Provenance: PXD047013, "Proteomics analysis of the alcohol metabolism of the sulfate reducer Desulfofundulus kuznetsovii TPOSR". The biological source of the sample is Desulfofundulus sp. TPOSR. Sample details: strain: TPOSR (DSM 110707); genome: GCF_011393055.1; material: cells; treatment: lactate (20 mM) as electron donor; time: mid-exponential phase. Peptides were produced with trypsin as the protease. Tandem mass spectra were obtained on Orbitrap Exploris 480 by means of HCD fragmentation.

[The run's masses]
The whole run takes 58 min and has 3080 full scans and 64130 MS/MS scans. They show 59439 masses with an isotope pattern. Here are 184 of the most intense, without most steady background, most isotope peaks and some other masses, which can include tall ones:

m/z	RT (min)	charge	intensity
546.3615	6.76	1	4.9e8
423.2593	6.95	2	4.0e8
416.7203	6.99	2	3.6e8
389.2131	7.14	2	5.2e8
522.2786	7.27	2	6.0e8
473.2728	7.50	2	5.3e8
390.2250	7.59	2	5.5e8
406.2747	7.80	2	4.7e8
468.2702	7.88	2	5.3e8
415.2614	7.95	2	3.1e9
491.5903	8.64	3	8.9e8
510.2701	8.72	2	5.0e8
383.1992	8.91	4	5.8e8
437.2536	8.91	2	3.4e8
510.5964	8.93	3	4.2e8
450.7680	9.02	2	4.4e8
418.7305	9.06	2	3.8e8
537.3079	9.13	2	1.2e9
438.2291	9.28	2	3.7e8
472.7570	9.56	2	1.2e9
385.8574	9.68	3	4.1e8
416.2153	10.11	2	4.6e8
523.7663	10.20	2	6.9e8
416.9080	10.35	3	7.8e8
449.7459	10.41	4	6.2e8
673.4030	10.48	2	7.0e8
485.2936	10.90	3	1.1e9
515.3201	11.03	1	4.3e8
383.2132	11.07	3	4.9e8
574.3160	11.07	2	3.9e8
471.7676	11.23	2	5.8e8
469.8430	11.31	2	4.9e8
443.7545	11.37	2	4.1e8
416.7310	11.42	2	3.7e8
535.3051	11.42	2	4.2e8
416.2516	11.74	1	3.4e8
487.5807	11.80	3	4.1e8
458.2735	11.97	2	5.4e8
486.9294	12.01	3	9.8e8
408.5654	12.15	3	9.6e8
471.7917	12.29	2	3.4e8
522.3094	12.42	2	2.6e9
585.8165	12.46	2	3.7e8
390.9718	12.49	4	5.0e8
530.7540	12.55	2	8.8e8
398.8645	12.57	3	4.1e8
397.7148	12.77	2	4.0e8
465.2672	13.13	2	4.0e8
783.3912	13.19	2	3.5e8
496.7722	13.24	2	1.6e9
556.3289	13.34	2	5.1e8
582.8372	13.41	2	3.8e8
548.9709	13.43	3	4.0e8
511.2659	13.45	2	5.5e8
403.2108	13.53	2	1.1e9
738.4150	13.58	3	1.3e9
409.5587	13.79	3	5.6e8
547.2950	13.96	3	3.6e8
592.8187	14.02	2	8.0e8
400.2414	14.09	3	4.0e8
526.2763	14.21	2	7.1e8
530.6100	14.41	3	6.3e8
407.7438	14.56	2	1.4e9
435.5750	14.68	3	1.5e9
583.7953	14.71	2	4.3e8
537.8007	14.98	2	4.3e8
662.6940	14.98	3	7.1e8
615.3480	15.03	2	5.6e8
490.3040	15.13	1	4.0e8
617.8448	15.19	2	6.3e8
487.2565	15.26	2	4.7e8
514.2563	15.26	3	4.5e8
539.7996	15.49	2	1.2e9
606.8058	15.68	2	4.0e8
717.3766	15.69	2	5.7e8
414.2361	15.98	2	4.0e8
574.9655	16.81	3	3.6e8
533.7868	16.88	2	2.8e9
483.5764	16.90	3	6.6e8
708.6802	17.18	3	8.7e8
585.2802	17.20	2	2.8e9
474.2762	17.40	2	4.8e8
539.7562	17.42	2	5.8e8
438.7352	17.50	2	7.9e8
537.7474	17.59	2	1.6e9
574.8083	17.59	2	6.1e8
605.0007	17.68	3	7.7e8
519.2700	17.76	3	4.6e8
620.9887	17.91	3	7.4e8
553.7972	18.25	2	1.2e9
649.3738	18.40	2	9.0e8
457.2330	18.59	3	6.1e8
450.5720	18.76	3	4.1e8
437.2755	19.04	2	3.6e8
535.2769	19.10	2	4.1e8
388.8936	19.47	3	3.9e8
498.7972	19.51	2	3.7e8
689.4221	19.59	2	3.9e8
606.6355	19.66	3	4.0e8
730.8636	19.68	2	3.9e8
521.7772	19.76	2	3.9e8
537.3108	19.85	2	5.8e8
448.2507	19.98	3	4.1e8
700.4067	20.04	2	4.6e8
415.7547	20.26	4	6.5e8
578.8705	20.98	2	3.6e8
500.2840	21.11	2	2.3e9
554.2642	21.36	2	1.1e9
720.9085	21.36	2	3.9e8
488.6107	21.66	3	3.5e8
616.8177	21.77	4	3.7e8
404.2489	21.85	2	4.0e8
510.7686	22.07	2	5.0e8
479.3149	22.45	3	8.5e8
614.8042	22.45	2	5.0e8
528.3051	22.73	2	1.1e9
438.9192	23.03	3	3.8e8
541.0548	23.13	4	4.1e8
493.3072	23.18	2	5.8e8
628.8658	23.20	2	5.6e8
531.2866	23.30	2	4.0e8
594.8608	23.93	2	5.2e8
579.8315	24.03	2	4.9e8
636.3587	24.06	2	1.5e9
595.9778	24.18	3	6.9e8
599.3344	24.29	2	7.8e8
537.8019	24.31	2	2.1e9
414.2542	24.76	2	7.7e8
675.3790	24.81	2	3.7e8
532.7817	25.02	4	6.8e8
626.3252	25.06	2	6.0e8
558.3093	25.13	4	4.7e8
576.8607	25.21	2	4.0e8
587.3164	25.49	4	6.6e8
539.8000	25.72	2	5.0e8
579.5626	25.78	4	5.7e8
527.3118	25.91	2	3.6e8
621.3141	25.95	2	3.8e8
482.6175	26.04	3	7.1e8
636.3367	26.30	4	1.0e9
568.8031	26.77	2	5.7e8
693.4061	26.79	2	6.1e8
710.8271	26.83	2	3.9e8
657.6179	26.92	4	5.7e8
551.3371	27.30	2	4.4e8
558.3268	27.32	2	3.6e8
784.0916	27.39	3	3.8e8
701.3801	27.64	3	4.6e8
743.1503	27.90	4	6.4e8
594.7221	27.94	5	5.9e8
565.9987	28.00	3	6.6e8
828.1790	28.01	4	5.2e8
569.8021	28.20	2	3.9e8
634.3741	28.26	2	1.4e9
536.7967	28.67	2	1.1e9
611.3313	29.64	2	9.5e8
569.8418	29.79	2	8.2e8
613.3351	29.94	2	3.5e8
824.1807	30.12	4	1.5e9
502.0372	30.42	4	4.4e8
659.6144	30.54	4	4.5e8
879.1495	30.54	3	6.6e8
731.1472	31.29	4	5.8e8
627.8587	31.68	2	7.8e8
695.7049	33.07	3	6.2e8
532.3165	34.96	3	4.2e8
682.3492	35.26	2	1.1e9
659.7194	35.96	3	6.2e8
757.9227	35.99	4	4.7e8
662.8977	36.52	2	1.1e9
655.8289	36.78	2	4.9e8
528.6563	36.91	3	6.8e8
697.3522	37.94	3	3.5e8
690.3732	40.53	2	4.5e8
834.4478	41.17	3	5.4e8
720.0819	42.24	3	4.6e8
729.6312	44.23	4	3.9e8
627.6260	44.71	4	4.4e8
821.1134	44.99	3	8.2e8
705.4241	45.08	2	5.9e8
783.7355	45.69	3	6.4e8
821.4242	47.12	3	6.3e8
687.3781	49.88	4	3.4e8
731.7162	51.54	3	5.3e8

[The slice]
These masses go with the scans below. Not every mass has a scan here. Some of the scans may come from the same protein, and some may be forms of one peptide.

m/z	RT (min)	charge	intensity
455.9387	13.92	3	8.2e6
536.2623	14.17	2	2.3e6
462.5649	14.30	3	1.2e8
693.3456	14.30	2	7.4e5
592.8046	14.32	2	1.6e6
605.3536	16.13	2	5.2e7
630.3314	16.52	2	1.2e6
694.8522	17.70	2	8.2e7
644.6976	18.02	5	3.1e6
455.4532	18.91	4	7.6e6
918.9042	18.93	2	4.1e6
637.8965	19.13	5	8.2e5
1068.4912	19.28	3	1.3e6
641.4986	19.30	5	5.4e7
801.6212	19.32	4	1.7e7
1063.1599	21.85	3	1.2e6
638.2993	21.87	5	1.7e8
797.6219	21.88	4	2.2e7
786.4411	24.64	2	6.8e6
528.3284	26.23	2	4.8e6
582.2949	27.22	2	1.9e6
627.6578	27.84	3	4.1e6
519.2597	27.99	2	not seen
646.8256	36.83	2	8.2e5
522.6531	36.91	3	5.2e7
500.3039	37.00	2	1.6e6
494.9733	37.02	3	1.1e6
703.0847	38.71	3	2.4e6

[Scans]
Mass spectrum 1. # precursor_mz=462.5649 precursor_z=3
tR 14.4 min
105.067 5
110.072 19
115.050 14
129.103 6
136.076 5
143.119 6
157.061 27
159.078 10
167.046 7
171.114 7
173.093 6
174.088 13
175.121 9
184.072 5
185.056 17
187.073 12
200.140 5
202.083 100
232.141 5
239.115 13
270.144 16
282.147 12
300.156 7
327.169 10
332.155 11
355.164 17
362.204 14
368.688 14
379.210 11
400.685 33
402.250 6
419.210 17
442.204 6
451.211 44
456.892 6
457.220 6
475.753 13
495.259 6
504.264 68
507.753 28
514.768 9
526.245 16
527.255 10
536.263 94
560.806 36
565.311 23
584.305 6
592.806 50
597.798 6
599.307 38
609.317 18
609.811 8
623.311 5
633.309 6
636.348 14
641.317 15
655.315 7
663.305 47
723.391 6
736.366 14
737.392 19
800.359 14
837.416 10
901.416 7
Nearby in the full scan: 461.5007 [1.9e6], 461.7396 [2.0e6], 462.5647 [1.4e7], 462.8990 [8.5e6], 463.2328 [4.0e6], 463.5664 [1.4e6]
Peptide: SNLGLTHHM(+15.99)FGR (confident, 99%)
From: sulfate adenylyltransferase (SAMN02745219_03055, A0A1M6L4S9, Desulfofundulus thermosubterraneus)
Peak annotations: {"175.121": "y(1)", "232.141": "y(2)", "379.210": "y(3)", "526.245": "y(4)", "663.305": "y(5)", "332.155": "y(5)++", "800.359": "y(6)", "400.685": "y(6)++", "901.416": "y(7)", "451.211": "y(7)++", "507.753": "y(8)++", "536.263": "y(9)++", "592.806": "y(10)++", "202.083": "b(2)", "599.307": "y(5)-CH4SO", "300.156": "y(5)-CH4SO++", "736.366": "y(6)-CH4SO", "368.688": "y(6)-CH4SO++", "837.416": "y(7)-CH4SO", "419.210": "y(7)-CH4SO++", "442.204": "y(7)-H2O++", "475.753": "y(8)-CH4SO++", "504.264": "y(9)-CH4SO++", "527.255": "y(9)-H2O++", "560.806": "y(10)-CH4SO++", "641.317": "y(11)-NH3++", "184.072": "b(2)-H2O", "185.056": "b(2)-NH3", "355.164": "b(4)-NH3", "174.088": "a(2)", "456.892": "p-NH3+++", "143.119": "internal-LG-CO", "171.114": "internal-LG", "239.115": "internal-TH", "110.072": "imm. H"}

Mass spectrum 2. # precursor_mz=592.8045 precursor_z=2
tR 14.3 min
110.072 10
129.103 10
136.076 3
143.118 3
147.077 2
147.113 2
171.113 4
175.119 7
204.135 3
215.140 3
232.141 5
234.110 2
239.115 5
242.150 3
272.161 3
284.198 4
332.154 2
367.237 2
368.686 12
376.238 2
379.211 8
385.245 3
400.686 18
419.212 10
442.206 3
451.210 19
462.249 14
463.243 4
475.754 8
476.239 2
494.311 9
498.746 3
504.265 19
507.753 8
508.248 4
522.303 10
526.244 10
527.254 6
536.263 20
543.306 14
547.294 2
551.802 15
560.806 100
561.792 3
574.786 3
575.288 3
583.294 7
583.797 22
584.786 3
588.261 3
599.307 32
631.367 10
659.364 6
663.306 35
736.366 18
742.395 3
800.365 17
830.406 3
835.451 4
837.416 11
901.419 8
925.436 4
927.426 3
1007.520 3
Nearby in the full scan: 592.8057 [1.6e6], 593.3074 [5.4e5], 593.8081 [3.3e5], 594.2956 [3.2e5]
Relative to scan 1, the neutral mass is about 201.08 Da lighter. The two peak together, so the shorter may have broken off the longer in the ion source. Recurring here: that scan's y(5), y(5)++, y(6), y(6)++, y(7), y(7)++, y(8)++ and y(9)++.
Peptide: LGLTHHM(+15.99)FGR (confident, 99%)
From: sulfate adenylyltransferase (SAMN02745219_03055, A0A1M6L4S9, Desulfofundulus thermosubterraneus)
Peak annotations: {"175.119": "y(1)", "232.141": "y(2)", "379.211": "y(3)", "526.244": "y(4)", "663.306": "y(5)", "332.154": "y(5)++", "800.365": "y(6)", "400.686": "y(6)++", "901.419": "y(7)", "451.210": "y(7)++", "507.753": "y(8)++", "536.263": "y(9)++", "171.113": "b(2)", "284.198": "b(3)", "385.245": "b(4)", "522.303": "b(5)", "659.364": "b(6)", "462.249": "y(4)-CH4SO", "599.307": "y(5)-CH4SO", "736.366": "y(6)-CH4SO", "368.686": "y(6)-CH4SO++", "837.416": "y(7)-CH4SO", "419.212": "y(7)-CH4SO++", "442.206": "y(7)-H2O++", "475.754": "y(8)-CH4SO++", "498.746": "y(8)-H2O++", "1007.520": "y(9)-CH4SO", "504.265": "y(9)-CH4SO++", "527.254": "y(9)-H2O++", "367.237": "b(4)-H2O", "143.118": "a(2)", "494.311": "a(5)", "631.367": "a(6)", "560.806": "p-CH4SO++", "583.797": "p-H2O++", "272.161": "internal-GLT", "110.072": "imm. H"}

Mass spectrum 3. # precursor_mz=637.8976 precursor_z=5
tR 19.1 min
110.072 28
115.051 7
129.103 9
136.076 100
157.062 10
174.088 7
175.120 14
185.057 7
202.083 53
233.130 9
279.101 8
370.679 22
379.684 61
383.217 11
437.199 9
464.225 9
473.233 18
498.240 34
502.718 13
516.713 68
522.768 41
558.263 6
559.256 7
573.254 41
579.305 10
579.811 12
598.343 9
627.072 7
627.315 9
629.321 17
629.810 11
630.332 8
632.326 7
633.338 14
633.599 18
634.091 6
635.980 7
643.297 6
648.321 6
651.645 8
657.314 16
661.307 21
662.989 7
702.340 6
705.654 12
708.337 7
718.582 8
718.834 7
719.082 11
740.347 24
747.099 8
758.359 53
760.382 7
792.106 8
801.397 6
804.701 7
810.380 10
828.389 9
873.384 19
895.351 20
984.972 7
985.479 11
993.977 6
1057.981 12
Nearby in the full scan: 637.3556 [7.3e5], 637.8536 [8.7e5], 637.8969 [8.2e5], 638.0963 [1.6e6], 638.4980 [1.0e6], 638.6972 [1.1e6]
Peptide: unassigned

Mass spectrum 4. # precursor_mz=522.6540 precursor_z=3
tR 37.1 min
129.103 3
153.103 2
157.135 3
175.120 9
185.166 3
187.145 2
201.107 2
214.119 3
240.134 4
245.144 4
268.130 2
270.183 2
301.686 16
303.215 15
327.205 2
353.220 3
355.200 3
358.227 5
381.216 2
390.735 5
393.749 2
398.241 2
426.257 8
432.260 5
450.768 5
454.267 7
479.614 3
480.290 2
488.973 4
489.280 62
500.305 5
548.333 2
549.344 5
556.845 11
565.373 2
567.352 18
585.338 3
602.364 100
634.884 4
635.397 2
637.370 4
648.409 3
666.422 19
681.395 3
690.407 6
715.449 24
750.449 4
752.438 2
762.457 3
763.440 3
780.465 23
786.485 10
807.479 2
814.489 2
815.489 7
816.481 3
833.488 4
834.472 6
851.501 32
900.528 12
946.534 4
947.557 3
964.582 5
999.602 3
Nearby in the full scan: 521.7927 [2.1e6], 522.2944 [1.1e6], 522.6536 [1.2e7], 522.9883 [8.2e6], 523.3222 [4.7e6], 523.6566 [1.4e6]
Peptide: TLT(-18.01)GVLVNAIIGEKR (tentative, 45%); or T(-18.01)LTGVLVNAIIGEKR (tentative, 45%)
Positional isomers that this scan does not fully resolve.
From: sulfate adenylyltransferase (SAMN02745219_03055, A0A1M6L4S9, Desulfofundulus thermosubterraneus)
Peak annotations (top candidate): {"175.120": "y(1)", "303.215": "y(2)", "432.260": "y(3)", "489.280": "y(4)", "245.144": "y(4)++", "602.364": "y(5)", "301.686": "y(5)++", "715.449": "y(6)", "358.227": "y(6)++", "786.485": "y(7)", "393.749": "y(7)++", "900.528": "y(8)", "450.768": "y(8)++", "999.602": "y(9)", "500.305": "y(9)++", "556.845": "y(10)++", "634.884": "y(12)++", "488.973": "y(14)+++", "355.200": "b(4)", "454.267": "b(5)", "567.352": "b(6)", "666.422": "b(7)", "780.465": "b(8)", "851.501": "b(9)", "964.582": "b(10)", "585.338": "y(5)-NH3", "548.333": "y(10)-NH3++", "549.344": "b(6)-H2O", "648.409": "b(7)-H2O", "762.457": "b(8)-H2O", "763.440": "b(8)-NH3", "833.488": "b(9)-H2O", "834.472": "b(9)-NH3", "947.557": "b(10)-NH3", "187.145": "a(2)", "270.183": "a(3)", "327.205": "a(4)", "214.119": "internal-VN", "240.134": "internal-T(-18.01)GV", "353.220": "internal-LT(-18.01)GV", "398.241": "internal-LVNA"}

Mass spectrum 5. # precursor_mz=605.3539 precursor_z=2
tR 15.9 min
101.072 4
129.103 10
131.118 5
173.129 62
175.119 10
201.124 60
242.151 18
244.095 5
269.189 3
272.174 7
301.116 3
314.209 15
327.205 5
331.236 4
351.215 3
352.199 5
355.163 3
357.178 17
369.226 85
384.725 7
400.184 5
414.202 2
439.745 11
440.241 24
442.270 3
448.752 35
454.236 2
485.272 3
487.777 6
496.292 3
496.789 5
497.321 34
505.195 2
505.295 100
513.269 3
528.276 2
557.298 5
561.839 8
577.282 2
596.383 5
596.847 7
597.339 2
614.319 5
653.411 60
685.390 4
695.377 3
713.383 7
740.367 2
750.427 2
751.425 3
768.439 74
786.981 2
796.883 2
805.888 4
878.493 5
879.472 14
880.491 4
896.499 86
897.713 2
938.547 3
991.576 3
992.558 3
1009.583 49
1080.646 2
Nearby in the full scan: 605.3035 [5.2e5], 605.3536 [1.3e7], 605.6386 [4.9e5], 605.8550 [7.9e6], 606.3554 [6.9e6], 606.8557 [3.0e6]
Peptide: SIIQDGVKPPR (confident, 99%)
From: sulfate adenylyltransferase (SAMN02745219_03055, A0A1M6L4S9, Desulfofundulus thermosubterraneus)
Peak annotations: {"175.119": "y(1)", "272.174": "y(2)", "369.226": "y(3)", "497.321": "y(4)", "596.383": "y(5)", "653.411": "y(6)", "327.205": "y(6)++", "768.439": "y(7)", "384.725": "y(7)++", "896.499": "y(8)", "448.752": "y(8)++", "1009.583": "y(9)", "505.295": "y(9)++", "561.839": "y(10)++", "201.124": "b(2)", "314.209": "b(3)", "442.270": "b(4)", "557.298": "b(5)", "614.319": "b(6)", "713.383": "b(7)", "938.547": "b(9)", "351.215": "y(3)-H2O", "352.199": "y(3)-NH3", "750.427": "y(7)-H2O", "878.493": "y(8)-H2O", "879.472": "y(8)-NH3", "439.745": "y(8)-H2O++", "440.241": "y(8)-NH3++", "991.576": "y(9)-H2O", "992.558": "y(9)-NH3", "496.292": "y(9)-H2O++", "496.789": "y(9)-NH3++", "695.377": "b(7)-H2O", "173.129": "a(2)", "685.390": "a(7)", "596.847": "p-NH3++", "242.151": "internal-IQ", "244.095": "internal-QD", "301.116": "internal-QDG", "357.178": "internal-IQD", "400.184": "internal-QDGV", "414.202": "internal-IQDG", "101.072": "imm. Q"}

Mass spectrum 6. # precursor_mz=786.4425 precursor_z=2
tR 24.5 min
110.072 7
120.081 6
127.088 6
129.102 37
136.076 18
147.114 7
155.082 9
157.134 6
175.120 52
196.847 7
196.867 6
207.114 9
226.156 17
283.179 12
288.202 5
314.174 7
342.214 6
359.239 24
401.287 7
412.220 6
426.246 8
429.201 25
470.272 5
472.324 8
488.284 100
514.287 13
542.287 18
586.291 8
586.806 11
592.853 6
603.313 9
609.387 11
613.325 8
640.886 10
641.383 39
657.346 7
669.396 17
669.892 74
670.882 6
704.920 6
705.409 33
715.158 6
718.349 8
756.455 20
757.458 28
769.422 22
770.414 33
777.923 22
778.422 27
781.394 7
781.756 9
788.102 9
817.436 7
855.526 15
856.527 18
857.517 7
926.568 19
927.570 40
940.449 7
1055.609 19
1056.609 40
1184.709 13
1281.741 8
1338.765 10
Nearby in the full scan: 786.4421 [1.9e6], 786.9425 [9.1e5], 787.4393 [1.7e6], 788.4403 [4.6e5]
Peptide: YAGPKEAVFHAILR (confident, 99%)
From: sulfate adenylyltransferase (SAMN02745219_03055, A0A1M6L4S9, Desulfofundulus thermosubterraneus)
Peak annotations: {"175.120": "y(1)", "288.202": "y(2)", "401.287": "y(3)", "472.324": "y(4)", "609.387": "y(5)", "756.455": "y(6)", "855.526": "y(7)", "926.568": "y(8)", "1055.609": "y(9)", "640.886": "y(11)++", "669.396": "y(12)++", "704.920": "y(13)++", "586.291": "b(11)++", "207.114": "a(2)", "777.923": "p-NH3++", "283.179": "internal-GPK", "412.220": "internal-GPKE", "110.072": "imm. H", "120.081": "imm. F", "136.076": "imm. Y", "778.422": "p-NH3++ M+1"}

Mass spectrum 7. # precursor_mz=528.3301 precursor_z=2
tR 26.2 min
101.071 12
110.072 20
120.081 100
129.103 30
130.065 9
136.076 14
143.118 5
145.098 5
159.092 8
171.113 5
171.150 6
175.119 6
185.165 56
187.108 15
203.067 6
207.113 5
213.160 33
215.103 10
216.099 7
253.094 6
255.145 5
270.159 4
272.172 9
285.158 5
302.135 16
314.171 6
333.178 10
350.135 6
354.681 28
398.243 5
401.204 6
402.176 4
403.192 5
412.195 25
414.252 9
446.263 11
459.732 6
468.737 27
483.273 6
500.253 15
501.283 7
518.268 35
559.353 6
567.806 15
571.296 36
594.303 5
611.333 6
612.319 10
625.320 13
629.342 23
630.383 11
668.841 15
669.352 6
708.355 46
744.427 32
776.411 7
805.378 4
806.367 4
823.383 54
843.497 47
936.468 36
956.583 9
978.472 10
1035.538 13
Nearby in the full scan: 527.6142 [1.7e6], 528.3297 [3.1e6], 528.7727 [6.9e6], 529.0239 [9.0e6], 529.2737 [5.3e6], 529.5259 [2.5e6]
Peptide: VLVNAIIGEK (confident, 99%)
From: sulfate adenylyltransferase (SAMN02745219_03055, A0A1M6L4S9, Desulfofundulus thermosubterraneus)
Peak annotations: {"333.178": "y(3)", "446.263": "y(4)", "559.353": "y(5)", "630.383": "y(6)", "744.427": "y(7)", "843.497": "y(8)", "956.583": "y(9)", "213.160": "b(2)", "129.103": "y(1)-H2O", "185.165": "a(2)", "285.158": "internal-VNA", "398.243": "internal-LVNA"}

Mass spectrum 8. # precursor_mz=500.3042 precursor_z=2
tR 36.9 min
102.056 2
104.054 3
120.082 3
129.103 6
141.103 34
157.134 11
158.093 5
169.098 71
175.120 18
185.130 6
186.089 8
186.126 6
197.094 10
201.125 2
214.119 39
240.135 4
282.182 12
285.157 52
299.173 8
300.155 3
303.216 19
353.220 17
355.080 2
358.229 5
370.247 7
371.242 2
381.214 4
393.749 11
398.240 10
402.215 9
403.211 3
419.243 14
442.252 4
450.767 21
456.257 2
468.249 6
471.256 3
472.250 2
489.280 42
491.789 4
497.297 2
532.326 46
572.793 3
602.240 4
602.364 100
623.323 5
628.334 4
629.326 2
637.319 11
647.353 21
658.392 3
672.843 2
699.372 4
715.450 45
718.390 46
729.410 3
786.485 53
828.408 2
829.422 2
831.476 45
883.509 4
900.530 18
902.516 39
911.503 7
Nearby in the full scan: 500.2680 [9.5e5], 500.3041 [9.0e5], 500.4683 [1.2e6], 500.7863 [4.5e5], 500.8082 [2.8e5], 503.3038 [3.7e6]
Peptide: VNAIIGEKR (confident, 99%)
From: sulfate adenylyltransferase (SAMN02745219_03055, A0A1M6L4S9, Desulfofundulus thermosubterraneus)
Peak annotations: {"175.120": "y(1)", "303.216": "y(2)", "489.280": "y(4)", "602.364": "y(5)", "715.450": "y(6)", "358.229": "y(6)++", "786.485": "y(7)", "393.749": "y(7)++", "900.530": "y(8)", "450.767": "y(8)++", "214.119": "b(2)", "285.157": "b(3)", "398.240": "b(4)", "158.093": "y(1)-NH3", "472.250": "y(4)-NH3", "883.509": "y(8)-NH3", "442.252": "y(8)-NH3++", "197.094": "b(2)-NH3", "381.214": "b(4)-NH3", "186.126": "a(2)", "370.247": "a(4)", "491.789": "p-NH3++", "157.134": "internal-AI-CO", "185.130": "internal-AI", "186.089": "internal-NA", "299.173": "internal-NAI", "300.155": "internal-IGE", "102.056": "imm. E"}

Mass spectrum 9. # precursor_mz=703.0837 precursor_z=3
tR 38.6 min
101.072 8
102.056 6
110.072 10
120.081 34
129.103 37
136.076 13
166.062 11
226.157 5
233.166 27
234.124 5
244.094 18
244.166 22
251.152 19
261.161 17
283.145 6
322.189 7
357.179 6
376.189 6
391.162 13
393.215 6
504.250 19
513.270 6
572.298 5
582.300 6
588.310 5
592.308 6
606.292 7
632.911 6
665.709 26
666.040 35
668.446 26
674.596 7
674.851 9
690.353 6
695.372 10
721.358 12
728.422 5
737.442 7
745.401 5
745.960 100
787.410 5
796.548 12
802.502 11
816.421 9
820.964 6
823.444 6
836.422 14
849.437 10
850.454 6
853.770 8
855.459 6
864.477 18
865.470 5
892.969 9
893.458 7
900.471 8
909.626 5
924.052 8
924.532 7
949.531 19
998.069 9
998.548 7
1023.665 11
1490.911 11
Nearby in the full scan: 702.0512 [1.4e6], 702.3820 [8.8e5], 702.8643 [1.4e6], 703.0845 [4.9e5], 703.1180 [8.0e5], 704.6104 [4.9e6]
Peptide: IFDQIPEGALNIKPIRVLA (confident, 99%)
From: sulfate adenylyltransferase (SAMN02745219_03055, A0A1M6L4S9, Desulfofundulus thermosubterraneus)
Peak annotations: {"668.446": "y(6)", "796.548": "y(7)", "909.626": "y(8)", "1023.665": "y(9)", "632.911": "y(12)++", "1490.911": "y(14)", "745.960": "y(14)++", "802.502": "y(15)++", "924.052": "y(17)++", "261.161": "b(2)", "376.189": "b(3)", "504.250": "b(4)", "737.442": "y(14)-NH3++", "233.166": "a(2)", "357.179": "internal-DQI", "391.162": "internal-FDQ", "101.072": "imm. Q", "102.056": "imm. E", "120.081": "imm. F"}

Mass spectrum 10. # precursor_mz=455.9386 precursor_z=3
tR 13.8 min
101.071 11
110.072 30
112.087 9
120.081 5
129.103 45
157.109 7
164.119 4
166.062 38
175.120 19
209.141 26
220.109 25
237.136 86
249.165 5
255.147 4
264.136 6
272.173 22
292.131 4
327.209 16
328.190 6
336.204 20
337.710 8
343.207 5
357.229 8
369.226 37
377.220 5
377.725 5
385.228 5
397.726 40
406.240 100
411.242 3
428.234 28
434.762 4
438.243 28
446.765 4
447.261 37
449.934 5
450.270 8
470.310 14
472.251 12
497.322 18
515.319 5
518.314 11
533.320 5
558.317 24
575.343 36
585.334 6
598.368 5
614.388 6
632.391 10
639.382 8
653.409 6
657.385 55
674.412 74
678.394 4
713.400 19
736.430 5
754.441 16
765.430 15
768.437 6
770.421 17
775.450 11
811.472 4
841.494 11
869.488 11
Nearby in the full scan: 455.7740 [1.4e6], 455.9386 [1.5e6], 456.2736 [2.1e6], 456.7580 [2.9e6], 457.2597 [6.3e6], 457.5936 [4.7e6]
Compared with scan 5, the neutral mass is about 156.10 Da heavier. The peaks in common include scan 5's y(1), y(2), y(3), y(4), y(6), y(6)++ and y(7). Shifted by that mass: that scan's b(2) to 357.229 (b(3) here), b(3) to 470.310 (b(4) here), b(4) to 598.368 (b(5) here), b(5) to 713.400 (b(6) here), b(6) to 770.421 (b(7) here).
Peptide: RSIIQDGVKPPR (confident, 99%)
From: sulfate adenylyltransferase (SAMN02745219_03055, A0A1M6L4S9, Desulfofundulus thermosubterraneus)
Peak annotations: {"175.120": "y(1)", "272.173": "y(2)", "369.226": "y(3)", "497.322": "y(4)", "249.165": "y(4)++", "653.409": "y(6)", "327.209": "y(6)++", "768.437": "y(7)", "357.229": "b(3)", "470.310": "b(4)", "598.368": "b(5)", "713.400": "b(6)", "770.421": "b(7)", "869.488": "b(8)", "157.109": "y(1)-H2O", "255.147": "y(2)-NH3", "841.494": "a(8)", "449.934": "p-H2O+++", "450.270": "p-NH3+++", "101.071": "imm. Q", "112.087": "imm. R-NH3"}

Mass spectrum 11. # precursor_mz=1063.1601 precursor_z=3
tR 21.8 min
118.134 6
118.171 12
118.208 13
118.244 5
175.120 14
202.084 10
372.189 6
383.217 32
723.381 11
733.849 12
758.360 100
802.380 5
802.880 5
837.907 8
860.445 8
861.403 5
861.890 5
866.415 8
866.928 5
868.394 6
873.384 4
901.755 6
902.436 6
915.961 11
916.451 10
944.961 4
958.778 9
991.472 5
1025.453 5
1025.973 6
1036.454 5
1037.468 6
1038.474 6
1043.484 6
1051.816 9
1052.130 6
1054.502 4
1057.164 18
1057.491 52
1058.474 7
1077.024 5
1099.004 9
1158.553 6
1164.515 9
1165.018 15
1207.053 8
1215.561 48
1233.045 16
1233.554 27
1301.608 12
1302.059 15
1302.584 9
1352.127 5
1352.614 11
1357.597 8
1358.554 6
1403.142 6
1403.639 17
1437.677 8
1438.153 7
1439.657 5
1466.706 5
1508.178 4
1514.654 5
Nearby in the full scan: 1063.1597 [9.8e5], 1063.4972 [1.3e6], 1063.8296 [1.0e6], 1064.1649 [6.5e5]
Against scan 1, the neutral mass is about 1801.79 Da heavier. Shared peaks include that scan's b(2) and y(1). Moved by the same mass, divided by the ion's charge: that scan's y(5)++ to 1233.045 (y(21)++ here), y(7)++ to 1352.127 (y(23)++ here).
Peptide: SNLGLTHHMFGRDHAGVGTYYDPYDAHR (confident, 99%)
From: sulfate adenylyltransferase (SAMN02745219_03055, A0A1M6L4S9, Desulfofundulus thermosubterraneus)
Peak annotations: {"175.120": "y(1)", "383.217": "y(3)", "758.360": "y(6)", "873.384": "y(7)", "1036.454": "y(8)", "1357.597": "y(11)", "861.403": "y(15)++", "1025.453": "y(18)++", "1099.004": "y(19)++", "1164.515": "y(20)++", "1233.045": "y(21)++", "1352.127": "y(23)++", "202.084": "b(2)", "372.189": "b(4)", "723.381": "b(7)", "860.445": "b(8)", "991.472": "b(9)", "1466.706": "b(13)", "733.849": "b(13)++", "802.380": "b(14)++", "837.907": "b(15)++", "866.415": "b(16)++", "915.961": "b(17)++", "1215.561": "b(22)++", "1403.142": "b(25)++", "1439.657": "y(12)-NH3", "1207.053": "b(22)-NH3++", "1057.164": "p-H2O+++", "1057.491": "p-NH3+++", "802.880": "b(14)++ M+1", "1165.018": "y(20)++ M+1", "1233.554": "y(21)++ M+1", "1403.639": "b(25)++ M+1"}

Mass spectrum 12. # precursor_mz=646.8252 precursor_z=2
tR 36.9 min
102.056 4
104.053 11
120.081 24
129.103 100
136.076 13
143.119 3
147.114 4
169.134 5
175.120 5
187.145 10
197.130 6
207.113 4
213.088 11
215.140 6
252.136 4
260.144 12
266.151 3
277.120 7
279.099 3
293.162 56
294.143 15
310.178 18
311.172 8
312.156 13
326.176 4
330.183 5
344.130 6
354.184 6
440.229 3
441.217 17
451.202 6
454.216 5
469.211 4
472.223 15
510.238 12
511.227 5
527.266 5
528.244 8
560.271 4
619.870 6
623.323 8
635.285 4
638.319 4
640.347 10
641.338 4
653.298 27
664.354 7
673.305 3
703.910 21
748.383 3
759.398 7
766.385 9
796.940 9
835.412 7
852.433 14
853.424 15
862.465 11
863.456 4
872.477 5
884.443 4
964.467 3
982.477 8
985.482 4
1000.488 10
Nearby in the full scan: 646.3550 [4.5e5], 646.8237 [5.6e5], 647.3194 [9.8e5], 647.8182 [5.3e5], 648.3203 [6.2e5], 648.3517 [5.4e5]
Peptide: NPVFS(-18.01)LPDMKY (tentative, 55%)
From: sulfate adenylyltransferase (SAMN02745219_03055, A0A1M6L4S9, Desulfofundulus thermosubterraneus), if the peptide is right
Peak annotations: {"310.178": "y(2)", "441.217": "y(3)", "653.298": "y(5)", "766.385": "y(6)", "835.412": "y(7)", "982.477": "y(8)", "311.172": "b(3)", "527.266": "b(5)", "640.347": "b(6)", "852.433": "b(8)", "635.285": "y(5)-H2O", "748.383": "y(6)-H2O", "964.467": "y(8)-H2O", "293.162": "b(3)-H2O", "294.143": "b(3)-NH3", "440.229": "b(4)-H2O", "510.238": "b(5)-NH3", "623.323": "b(6)-NH3", "638.319": "p-NH3++", "169.134": "internal-PV-CO", "197.130": "internal-PV", "213.088": "internal-PD", "260.144": "internal-MK", "330.183": "internal-FS(-18.01)L", "344.130": "internal-PDM", "472.223": "internal-PDMK", "104.053": "imm. M", "120.081": "imm. F", "136.076": "imm. Y"}

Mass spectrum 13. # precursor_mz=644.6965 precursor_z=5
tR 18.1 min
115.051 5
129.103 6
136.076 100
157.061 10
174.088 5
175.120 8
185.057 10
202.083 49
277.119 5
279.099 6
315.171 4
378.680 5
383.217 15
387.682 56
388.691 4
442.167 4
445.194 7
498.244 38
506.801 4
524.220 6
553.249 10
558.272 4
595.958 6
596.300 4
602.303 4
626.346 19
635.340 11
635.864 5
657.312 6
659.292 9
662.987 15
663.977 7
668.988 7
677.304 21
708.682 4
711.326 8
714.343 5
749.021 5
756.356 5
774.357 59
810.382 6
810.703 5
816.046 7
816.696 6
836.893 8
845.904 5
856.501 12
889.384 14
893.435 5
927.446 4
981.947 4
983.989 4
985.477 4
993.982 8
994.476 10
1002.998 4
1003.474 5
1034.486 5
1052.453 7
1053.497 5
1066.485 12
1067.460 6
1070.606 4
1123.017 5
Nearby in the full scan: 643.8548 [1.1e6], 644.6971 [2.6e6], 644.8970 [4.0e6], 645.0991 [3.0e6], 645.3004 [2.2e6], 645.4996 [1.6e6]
Peptide: not identified

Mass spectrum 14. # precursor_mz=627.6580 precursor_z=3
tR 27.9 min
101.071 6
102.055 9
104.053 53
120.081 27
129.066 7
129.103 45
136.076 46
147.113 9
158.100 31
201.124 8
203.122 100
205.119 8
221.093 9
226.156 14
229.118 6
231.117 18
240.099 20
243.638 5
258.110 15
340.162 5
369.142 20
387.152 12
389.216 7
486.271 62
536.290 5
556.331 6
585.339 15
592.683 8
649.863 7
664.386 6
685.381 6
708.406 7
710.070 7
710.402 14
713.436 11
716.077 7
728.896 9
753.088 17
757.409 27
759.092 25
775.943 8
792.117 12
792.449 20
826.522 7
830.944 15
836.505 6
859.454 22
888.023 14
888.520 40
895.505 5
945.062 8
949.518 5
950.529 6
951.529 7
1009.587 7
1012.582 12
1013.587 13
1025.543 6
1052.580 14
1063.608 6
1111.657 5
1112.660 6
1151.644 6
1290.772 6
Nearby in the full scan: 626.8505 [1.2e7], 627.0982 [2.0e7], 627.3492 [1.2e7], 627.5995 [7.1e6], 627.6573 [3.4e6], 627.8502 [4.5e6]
Peptide: YGFGSAFVTDKYLKER (confident, 99%)
From: sulfate adenylyltransferase (SAMN02745219_03055, A0A1M6L4S9, Desulfofundulus thermosubterraneus)
Peak annotations: {"708.406": "y(5)", "836.505": "y(6)", "951.529": "y(7)", "1052.580": "y(8)", "1151.644": "y(9)", "649.863": "y(10)++", "685.381": "y(11)++", "728.896": "y(12)++", "757.409": "y(13)++", "830.944": "y(14)++", "859.454": "y(15)++", "221.093": "b(2)", "102.055": "imm. E", "120.081": "imm. F", "136.076": "imm. Y"}
Probably co-isolated: MVEQELPKYFKVGEIKVPGGQK (4+, m/z 626.85): y(1) 147.113, b(2) 231.117, y(4) 389.216, y(5) 486.271, y(6) 585.339, y(7) 713.436, y(8) 826.522, y(10) 1012.582, y(11) 1111.657

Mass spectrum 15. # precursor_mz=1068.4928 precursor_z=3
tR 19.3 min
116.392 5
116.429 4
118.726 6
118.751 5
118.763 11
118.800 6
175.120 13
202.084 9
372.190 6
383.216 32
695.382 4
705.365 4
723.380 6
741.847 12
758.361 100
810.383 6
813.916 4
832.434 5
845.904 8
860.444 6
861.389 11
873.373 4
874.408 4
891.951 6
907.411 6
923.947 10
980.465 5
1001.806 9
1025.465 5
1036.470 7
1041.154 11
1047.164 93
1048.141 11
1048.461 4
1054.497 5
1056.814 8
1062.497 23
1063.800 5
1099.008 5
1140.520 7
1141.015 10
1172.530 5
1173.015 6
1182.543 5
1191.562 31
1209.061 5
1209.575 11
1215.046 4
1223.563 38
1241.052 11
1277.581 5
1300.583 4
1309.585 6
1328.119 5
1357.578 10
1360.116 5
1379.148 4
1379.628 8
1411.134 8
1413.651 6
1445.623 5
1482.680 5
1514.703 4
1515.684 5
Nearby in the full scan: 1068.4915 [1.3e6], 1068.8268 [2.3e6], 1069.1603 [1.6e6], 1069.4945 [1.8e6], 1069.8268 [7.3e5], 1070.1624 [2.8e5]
Against scan 11, the neutral mass is about 16.00 Da heavier. The peaks in common include that scan's y(1), y(3), y(6), y(8), y(11), y(15)++, y(18)++ and y(19)++. Moved by the same mass, divided by the ion's charge: scan 11's b(13) to 1482.680, b(13)++ to 741.847, b(14)++ to 810.383, b(15)++ to 845.904, b(16)++ to 874.408.
Peptide: SNLGLTHHM(+15.99)FGRDHAGVGTYYDPYDAHR (confident, 99%)
From: sulfate adenylyltransferase (SAMN02745219_03055, A0A1M6L4S9, Desulfofundulus thermosubterraneus)
Peak annotations: {"175.120": "y(1)", "383.216": "y(3)", "758.361": "y(6)", "1036.470": "y(8)", "1300.583": "y(10)", "1357.578": "y(11)", "861.389": "y(15)++", "1025.465": "y(18)++", "1099.008": "y(19)++", "1172.530": "y(20)++", "1241.052": "y(21)++", "1309.585": "y(22)++", "1360.116": "y(23)++", "202.084": "b(2)", "372.190": "b(4)", "723.380": "b(7)", "860.444": "b(8)", "1482.680": "b(13)", "741.847": "b(13)++", "810.383": "b(14)++", "845.904": "b(15)++", "874.408": "b(16)++", "923.947": "b(17)++", "1223.563": "b(22)++", "1411.134": "b(25)++", "1140.520": "y(20)-CH4SO++", "1277.581": "y(22)-CH4SO++", "705.365": "b(7)-H2O", "1215.046": "b(22)-NH3++", "1047.164": "p-CH4SO+++", "1062.497": "p-H2O+++", "1141.015": "y(20)-CH4SO++ M+1"}

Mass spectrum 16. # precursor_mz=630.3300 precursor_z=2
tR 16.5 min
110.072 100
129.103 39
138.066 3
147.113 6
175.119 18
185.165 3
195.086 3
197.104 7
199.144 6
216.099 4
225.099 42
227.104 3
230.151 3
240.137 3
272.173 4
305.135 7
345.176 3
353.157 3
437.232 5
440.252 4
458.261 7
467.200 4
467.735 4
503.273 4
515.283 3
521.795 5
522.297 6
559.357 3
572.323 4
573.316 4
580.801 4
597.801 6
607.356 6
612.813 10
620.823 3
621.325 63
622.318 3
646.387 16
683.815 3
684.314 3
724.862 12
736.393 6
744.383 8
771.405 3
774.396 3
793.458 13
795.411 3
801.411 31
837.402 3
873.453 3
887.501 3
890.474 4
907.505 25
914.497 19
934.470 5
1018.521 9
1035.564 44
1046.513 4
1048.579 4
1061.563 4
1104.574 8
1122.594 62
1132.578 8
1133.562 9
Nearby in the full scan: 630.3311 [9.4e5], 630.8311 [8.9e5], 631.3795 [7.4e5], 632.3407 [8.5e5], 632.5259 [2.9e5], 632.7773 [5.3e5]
Peptide: HSQNFSGTLIR (confident, 99%)
From: sulfate adenylyltransferase (SAMN02745219_03055, A0A1M6L4S9, Desulfofundulus thermosubterraneus)
Peak annotations: {"175.119": "y(1)", "559.357": "y(5)", "646.387": "y(6)", "793.458": "y(7)", "907.505": "y(8)", "1035.564": "y(9)", "1122.594": "y(10)", "225.099": "b(2)", "353.157": "b(3)", "467.200": "b(4)", "890.474": "y(8)-NH3", "1018.521": "y(9)-NH3", "1104.574": "y(10)-H2O", "197.104": "a(2)", "621.325": "p-H2O++", "216.099": "internal-SQ", "110.072": "imm. H"}

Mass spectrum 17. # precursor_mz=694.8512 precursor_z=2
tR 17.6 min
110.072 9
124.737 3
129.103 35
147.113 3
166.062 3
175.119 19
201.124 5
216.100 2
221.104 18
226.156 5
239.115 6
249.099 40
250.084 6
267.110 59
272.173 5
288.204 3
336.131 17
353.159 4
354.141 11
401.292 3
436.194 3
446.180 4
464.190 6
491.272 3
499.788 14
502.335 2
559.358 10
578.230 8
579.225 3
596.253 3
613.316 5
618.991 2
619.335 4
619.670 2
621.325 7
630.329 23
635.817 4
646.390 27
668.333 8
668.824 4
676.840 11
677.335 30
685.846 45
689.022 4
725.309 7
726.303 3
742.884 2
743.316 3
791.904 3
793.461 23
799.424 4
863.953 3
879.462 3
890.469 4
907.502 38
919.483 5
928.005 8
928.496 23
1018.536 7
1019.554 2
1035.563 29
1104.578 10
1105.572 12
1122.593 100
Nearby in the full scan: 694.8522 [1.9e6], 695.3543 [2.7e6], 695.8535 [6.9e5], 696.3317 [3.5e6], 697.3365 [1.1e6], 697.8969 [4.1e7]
Compared with scan 16, the neutral mass is about 129.04 Da heavier. The peaks in common include scan 16's y(1), y(5), y(6), y(7), y(8), y(9) and y(10). Moved by the same mass: that scan's b(2) to 354.141 (b(3) here).
Peptide: EHSQNFSGTLIR (confident, 99%)
From: sulfate adenylyltransferase (SAMN02745219_03055, A0A1M6L4S9, Desulfofundulus thermosubterraneus)
Peak annotations: {"175.119": "y(1)", "288.204": "y(2)", "401.292": "y(3)", "502.335": "y(4)", "559.358": "y(5)", "646.390": "y(6)", "793.461": "y(7)", "907.502": "y(8)", "1035.563": "y(9)", "1122.593": "y(10)", "630.329": "y(11)++", "267.110": "b(2)", "354.141": "b(3)", "743.316": "b(6)", "890.469": "y(8)-NH3", "1018.536": "y(9)-NH3", "1104.578": "y(10)-H2O", "1105.572": "y(10)-NH3", "621.325": "y(11)-H2O++", "249.099": "b(2)-H2O", "336.131": "b(3)-H2O", "464.190": "b(4)-H2O", "578.230": "b(5)-H2O", "579.225": "b(5)-NH3", "725.309": "b(6)-H2O", "239.115": "a(2)", "685.846": "p-H2O++", "216.100": "internal-SQ", "353.159": "internal-HSQ", "110.072": "imm. H"}

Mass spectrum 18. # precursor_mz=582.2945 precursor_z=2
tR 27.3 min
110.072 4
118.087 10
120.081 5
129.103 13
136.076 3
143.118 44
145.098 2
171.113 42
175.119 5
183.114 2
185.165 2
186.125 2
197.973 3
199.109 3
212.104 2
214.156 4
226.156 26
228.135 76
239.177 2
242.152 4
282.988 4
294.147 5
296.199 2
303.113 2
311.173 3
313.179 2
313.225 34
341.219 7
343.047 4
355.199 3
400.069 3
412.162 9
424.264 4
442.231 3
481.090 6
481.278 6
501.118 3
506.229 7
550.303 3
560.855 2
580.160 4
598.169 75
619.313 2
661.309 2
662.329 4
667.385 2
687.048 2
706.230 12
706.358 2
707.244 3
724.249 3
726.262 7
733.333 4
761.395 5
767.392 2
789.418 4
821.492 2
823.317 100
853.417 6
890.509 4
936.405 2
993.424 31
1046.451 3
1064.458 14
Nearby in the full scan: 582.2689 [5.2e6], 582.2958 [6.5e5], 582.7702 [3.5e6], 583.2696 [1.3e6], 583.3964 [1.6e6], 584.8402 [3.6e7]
Peptide: NPVFSLPDM(+15.99)K (fairly confident, 90%)
From: sulfate adenylyltransferase (SAMN02745219_03055, A0A1M6L4S9, Desulfofundulus thermosubterraneus)
Peak annotations: {"294.147": "y(2)", "506.229": "y(4)", "619.313": "y(5)", "706.358": "y(6)", "853.417": "y(7)", "212.104": "b(2)", "311.173": "b(3)", "129.103": "y(1)-H2O", "442.231": "y(4)-CH4SO", "789.418": "y(7)-CH4SO", "120.081": "imm. F"}

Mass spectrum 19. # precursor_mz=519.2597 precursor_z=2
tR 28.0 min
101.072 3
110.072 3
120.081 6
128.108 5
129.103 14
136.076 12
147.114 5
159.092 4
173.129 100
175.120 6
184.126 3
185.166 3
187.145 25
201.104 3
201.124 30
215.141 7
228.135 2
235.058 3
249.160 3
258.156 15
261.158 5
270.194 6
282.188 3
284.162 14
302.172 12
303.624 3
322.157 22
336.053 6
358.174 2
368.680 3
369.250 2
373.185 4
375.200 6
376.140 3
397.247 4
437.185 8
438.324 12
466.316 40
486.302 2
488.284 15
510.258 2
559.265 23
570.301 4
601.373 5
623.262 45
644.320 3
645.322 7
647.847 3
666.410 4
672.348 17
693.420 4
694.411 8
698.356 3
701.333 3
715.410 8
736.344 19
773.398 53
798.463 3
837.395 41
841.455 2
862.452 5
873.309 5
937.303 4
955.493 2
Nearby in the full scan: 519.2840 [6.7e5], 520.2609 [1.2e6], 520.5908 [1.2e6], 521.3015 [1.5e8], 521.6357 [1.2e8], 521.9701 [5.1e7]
Peptide: SITLWDM(+15.99)R (confident, 99%)
From: sulfate adenylyltransferase (SAMN02745219_03055, A0A1M6L4S9, Desulfofundulus thermosubterraneus)
Peak annotations: {"175.120": "y(1)", "322.157": "y(2)", "437.185": "y(3)", "623.262": "y(4)", "736.344": "y(5)", "368.680": "y(5)++", "837.395": "y(6)", "201.124": "b(2)", "302.172": "b(3)", "258.156": "y(2)-CH4SO", "373.185": "y(3)-CH4SO", "559.265": "y(4)-CH4SO", "303.624": "y(4)-NH3++", "672.348": "y(5)-CH4SO", "773.398": "y(6)-CH4SO", "284.162": "b(3)-H2O", "397.247": "b(4)-H2O", "698.356": "b(6)-H2O", "173.129": "a(2)", "510.258": "p-H2O++", "187.145": "internal-IT-CO", "215.141": "internal-IT", "159.092": "imm. W"}

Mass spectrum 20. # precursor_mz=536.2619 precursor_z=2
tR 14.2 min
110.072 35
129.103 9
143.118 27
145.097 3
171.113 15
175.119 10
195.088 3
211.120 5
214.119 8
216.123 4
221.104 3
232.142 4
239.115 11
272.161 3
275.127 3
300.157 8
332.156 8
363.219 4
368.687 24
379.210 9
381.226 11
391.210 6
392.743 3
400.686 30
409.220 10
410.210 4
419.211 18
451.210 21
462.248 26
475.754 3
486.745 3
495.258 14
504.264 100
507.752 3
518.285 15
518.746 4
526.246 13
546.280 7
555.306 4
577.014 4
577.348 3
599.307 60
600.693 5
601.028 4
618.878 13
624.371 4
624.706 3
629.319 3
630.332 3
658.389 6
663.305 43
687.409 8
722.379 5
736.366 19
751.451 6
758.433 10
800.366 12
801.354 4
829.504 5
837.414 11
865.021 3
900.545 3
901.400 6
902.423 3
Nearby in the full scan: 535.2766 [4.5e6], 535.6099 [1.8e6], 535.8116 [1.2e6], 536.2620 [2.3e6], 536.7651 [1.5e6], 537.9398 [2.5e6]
Relative to scan 2, this peptide measures about 113.09 Da lighter. The peaks in common include that scan's y(3), y(4), y(5), y(5)++, y(6), y(6)++, y(7)++ and y(8)++. Shifted by that mass: scan 2's b(3) to 171.113 (b(2) here), b(4) to 272.161 (b(3) here), b(5) to 409.220 (b(4) here), b(6) to 546.280 (b(5) here).
Peptide: GLTHHM(+15.99)FGR (confident, 99%)
From: sulfate adenylyltransferase (SAMN02745219_03055, A0A1M6L4S9, Desulfofundulus thermosubterraneus)
Peak annotations: {"175.119": "y(1)", "232.142": "y(2)", "379.210": "y(3)", "526.246": "y(4)", "663.305": "y(5)", "332.156": "y(5)++", "800.366": "y(6)", "400.686": "y(6)++", "451.210": "y(7)++", "507.752": "y(8)++", "171.113": "b(2)", "272.161": "b(3)", "409.220": "b(4)", "546.280": "b(5)", "462.248": "y(4)-CH4SO", "599.307": "y(5)-CH4SO", "300.157": "y(5)-CH4SO++", "736.366": "y(6)-CH4SO", "368.687": "y(6)-CH4SO++", "837.414": "y(7)-CH4SO", "419.211": "y(7)-CH4SO++", "475.754": "y(8)-CH4SO++", "391.210": "b(4)-H2O", "629.319": "b(6)-CH4SO", "143.118": "a(2)", "381.226": "a(4)", "518.285": "a(5)", "504.264": "p-CH4SO++", "110.072": "imm. H"}

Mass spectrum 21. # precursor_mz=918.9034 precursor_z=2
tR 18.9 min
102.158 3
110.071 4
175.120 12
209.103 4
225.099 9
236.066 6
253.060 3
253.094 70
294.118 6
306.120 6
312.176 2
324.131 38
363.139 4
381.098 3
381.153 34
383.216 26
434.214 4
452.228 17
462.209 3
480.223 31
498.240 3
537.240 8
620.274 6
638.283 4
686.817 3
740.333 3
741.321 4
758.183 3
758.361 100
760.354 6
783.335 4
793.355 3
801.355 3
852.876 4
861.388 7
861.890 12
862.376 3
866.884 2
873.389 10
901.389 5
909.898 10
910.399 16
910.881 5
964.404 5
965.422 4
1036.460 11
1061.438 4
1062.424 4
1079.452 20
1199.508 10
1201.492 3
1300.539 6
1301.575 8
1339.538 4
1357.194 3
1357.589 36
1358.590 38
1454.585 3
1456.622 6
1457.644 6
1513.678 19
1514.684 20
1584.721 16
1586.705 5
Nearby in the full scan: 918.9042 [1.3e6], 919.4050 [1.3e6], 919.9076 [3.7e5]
Compared with scan 11, the neutral mass is about 1350.67 Da lighter. Recurring here: scan 11's y(1), y(3), y(6), y(7), y(8), y(11) and y(15)++.
Peptide: DHAGVGTYYDPYDAHR (confident, 99%)
From: sulfate adenylyltransferase (SAMN02745219_03055, A0A1M6L4S9, Desulfofundulus thermosubterraneus)
Peak annotations: {"175.120": "y(1)", "312.176": "y(2)", "383.216": "y(3)", "498.240": "y(4)", "758.361": "y(6)", "873.389": "y(7)", "1036.460": "y(8)", "1199.508": "y(9)", "1300.539": "y(10)", "1357.589": "y(11)", "1456.622": "y(12)", "1513.678": "y(13)", "1584.721": "y(14)", "861.388": "y(15)++", "253.094": "b(2)", "324.131": "b(3)", "381.153": "b(4)", "480.223": "b(5)", "537.240": "b(6)", "638.283": "b(7)", "801.355": "b(8)", "964.404": "b(9)", "1079.452": "b(10)", "1339.538": "b(12)", "1454.585": "b(13)", "741.321": "y(6)-NH3", "852.876": "y(15)-NH3++", "306.120": "b(3)-H2O", "363.139": "b(4)-H2O", "462.209": "b(5)-H2O", "620.274": "b(7)-H2O", "783.335": "b(8)-H2O", "1061.438": "b(10)-H2O", "225.099": "a(2)", "452.228": "a(5)", "909.898": "p-H2O++", "910.399": "p-NH3++", "209.103": "internal-HA", "110.071": "imm. H", "861.890": "y(15)++ M+1", "1358.590": "y(11) M+1", "1514.684": "y(13) M+1"}

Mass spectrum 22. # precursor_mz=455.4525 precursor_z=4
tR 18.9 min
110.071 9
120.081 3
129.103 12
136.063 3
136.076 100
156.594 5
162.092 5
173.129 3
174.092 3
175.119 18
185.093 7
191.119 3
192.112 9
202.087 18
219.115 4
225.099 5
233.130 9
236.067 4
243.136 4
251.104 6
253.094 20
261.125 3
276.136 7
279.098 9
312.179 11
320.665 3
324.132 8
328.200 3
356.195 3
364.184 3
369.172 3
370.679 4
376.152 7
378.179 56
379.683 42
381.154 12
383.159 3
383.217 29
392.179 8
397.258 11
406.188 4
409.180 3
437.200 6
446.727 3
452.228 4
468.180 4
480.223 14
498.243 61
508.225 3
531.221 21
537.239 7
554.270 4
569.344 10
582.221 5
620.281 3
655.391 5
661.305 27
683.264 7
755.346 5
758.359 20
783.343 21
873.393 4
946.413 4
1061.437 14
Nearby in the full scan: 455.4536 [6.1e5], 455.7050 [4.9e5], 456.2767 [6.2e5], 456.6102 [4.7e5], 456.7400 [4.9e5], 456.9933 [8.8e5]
Relative to scan 21, the neutral mass is about 18.01 Da lighter. The peaks in common include that scan's b(5), b(6), y(1), y(2), y(3), y(4), y(6) and y(7). Shifted by that mass: scan 21's b(7) to 620.281, b(8) to 783.343, b(9) to 946.413, b(10) to 1061.437.
Peptide: DHAGVGT(-18.01)YYDPYDAHR (fairly confident, 85%)
From: sulfate adenylyltransferase (SAMN02745219_03055, A0A1M6L4S9, Desulfofundulus thermosubterraneus)
Peak annotations: {"175.119": "y(1)", "312.179": "y(2)", "156.594": "y(2)++", "383.217": "y(3)", "192.112": "y(3)++", "498.243": "y(4)", "661.305": "y(5)", "758.359": "y(6)", "379.683": "y(6)++", "873.393": "y(7)", "437.200": "y(7)++", "253.094": "b(2)", "324.132": "b(3)", "381.154": "b(4)", "480.223": "b(5)", "537.239": "b(6)", "620.281": "b(7)", "783.343": "b(8)", "392.179": "b(8)++", "946.413": "b(9)", "1061.437": "b(10)", "531.221": "b(10)++", "370.679": "y(6)-H2O++", "225.099": "a(2)", "452.228": "a(5)", "755.346": "a(8)", "233.130": "internal-PY-CO", "251.104": "internal-YD-CO", "261.125": "internal-PY", "279.098": "internal-YD", "376.152": "internal-YDP", "110.071": "imm. H", "136.076": "imm. Y"}

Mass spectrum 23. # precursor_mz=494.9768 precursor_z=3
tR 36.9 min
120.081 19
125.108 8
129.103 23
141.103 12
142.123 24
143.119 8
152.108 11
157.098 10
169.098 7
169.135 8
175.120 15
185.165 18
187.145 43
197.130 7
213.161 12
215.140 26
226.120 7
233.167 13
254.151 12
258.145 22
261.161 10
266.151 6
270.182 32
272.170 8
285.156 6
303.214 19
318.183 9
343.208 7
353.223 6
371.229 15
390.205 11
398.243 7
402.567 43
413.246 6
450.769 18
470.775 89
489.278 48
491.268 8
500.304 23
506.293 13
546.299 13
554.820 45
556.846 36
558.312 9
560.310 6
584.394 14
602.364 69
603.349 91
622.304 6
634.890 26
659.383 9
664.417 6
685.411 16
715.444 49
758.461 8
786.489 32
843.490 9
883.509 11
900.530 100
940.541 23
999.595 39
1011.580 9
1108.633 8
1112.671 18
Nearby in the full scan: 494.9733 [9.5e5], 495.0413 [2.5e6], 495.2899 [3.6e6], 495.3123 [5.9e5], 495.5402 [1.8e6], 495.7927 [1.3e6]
Against scan 8, this peptide measures about 483.31 Da heavier. The two peak together, so the shorter may have broken off the longer in the ion source. The peaks in common include scan 8's y(1), y(2), y(4), y(5), y(6), y(7), y(8) and y(8)++.
Peptide: LTGVLVNAIIGEKR (fairly confident, 90%)
From: sulfate adenylyltransferase (SAMN02745219_03055, A0A1M6L4S9, Desulfofundulus thermosubterraneus)
Peak annotations: {"175.120": "y(1)", "303.214": "y(2)", "152.108": "y(2)++", "489.278": "y(4)", "602.364": "y(5)", "715.444": "y(6)", "786.489": "y(7)", "900.530": "y(8)", "450.769": "y(8)++", "999.595": "y(9)", "500.304": "y(9)++", "1112.671": "y(10)", "556.846": "y(10)++", "634.890": "y(12)++", "685.411": "y(13)++", "215.140": "b(2)", "371.229": "b(4)", "883.509": "y(8)-NH3", "197.130": "b(2)-H2O", "254.151": "b(3)-H2O", "353.223": "b(4)-H2O", "187.145": "a(2)", "129.103": "internal-GV-CO", "157.098": "internal-GV", "185.165": "internal-VL-CO", "213.161": "internal-VL", "258.145": "internal-EK", "270.182": "internal-GVL", "285.156": "internal-VNA", "398.243": "internal-LVNA"}

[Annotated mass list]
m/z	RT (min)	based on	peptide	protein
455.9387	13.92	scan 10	RSIIQDGVKPPR	sulfate adenylyltransferase (A0A1M6L4S9)
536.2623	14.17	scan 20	GLTHHM(+15.99)FGR	sulfate adenylyltransferase (A0A1M6L4S9)
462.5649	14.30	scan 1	SNLGLTHHM(+15.99)FGR	sulfate adenylyltransferase (A0A1M6L4S9)
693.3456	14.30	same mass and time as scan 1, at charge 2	SNLGLTHHM(+15.99)FGR	sulfate adenylyltransferase (A0A1M6L4S9)
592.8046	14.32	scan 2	LGLTHHM(+15.99)FGR	sulfate adenylyltransferase (A0A1M6L4S9)
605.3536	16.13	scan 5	SIIQDGVKPPR	sulfate adenylyltransferase (A0A1M6L4S9)
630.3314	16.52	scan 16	HSQNFSGTLIR	sulfate adenylyltransferase (A0A1M6L4S9)
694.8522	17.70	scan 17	EHSQNFSGTLIR	sulfate adenylyltransferase (A0A1M6L4S9)
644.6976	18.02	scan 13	unknown	-
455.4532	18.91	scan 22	DHAGVGT(-18.01)YYDPYDAHR	sulfate adenylyltransferase (A0A1M6L4S9)
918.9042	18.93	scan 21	DHAGVGTYYDPYDAHR	sulfate adenylyltransferase (A0A1M6L4S9)
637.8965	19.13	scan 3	unknown	-
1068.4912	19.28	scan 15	SNLGLTHHM(+15.99)FGRDHAGVGTYYDPYDAHR	sulfate adenylyltransferase (A0A1M6L4S9)
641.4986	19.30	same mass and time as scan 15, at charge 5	SNLGLTHHM(+15.99)FGRDHAGVGTYYDPYDAHR	sulfate adenylyltransferase (A0A1M6L4S9)
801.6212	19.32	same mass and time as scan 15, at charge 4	SNLGLTHHM(+15.99)FGRDHAGVGTYYDPYDAHR	sulfate adenylyltransferase (A0A1M6L4S9)
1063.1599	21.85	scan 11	SNLGLTHHMFGRDHAGVGTYYDPYDAHR	sulfate adenylyltransferase (A0A1M6L4S9)
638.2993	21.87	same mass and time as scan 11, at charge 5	SNLGLTHHMFGRDHAGVGTYYDPYDAHR	sulfate adenylyltransferase (A0A1M6L4S9)
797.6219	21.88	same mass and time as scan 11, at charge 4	SNLGLTHHMFGRDHAGVGTYYDPYDAHR	sulfate adenylyltransferase (A0A1M6L4S9)
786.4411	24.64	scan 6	YAGPKEAVFHAILR	sulfate adenylyltransferase (A0A1M6L4S9)
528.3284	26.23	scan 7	VLVNAIIGEK	sulfate adenylyltransferase (A0A1M6L4S9)
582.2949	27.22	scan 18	NPVFSLPDM(+15.99)K	sulfate adenylyltransferase (A0A1M6L4S9)
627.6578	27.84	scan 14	YGFGSAFVTDKYLKER	sulfate adenylyltransferase (A0A1M6L4S9)
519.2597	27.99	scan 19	SITLWDM(+15.99)R	sulfate adenylyltransferase (A0A1M6L4S9)
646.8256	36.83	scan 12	NPVFS(-18.01)LPDMKY (uncertain)	sulfate adenylyltransferase (A0A1M6L4S9), if the peptide is right
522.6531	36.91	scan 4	TLT(-18.01)GVLVNAIIGEKR (site uncertain)	sulfate adenylyltransferase (A0A1M6L4S9)
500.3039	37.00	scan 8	VNAIIGEKR	sulfate adenylyltransferase (A0A1M6L4S9)
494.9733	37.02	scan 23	LTGVLVNAIIGEKR	sulfate adenylyltransferase (A0A1M6L4S9)
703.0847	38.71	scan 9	IFDQIPEGALNIKPIRVLA	sulfate adenylyltransferase (A0A1M6L4S9)

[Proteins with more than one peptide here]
- Scans 1, 2, 4, 5, 6, 7, 8, 9, 10, 11, 14, 15, 16, 17, 18, 19, 20, 21, 22 and 23: 18 peptides of sulfate adenylyltransferase (SAMN02745219_03055, A0A1M6L4S9, Desulfofundulus thermosubterraneus). These scans cover residues 222-236, 266-334, 354-376 and 394-419 of its 420 residues. Scan 12 may belong here too.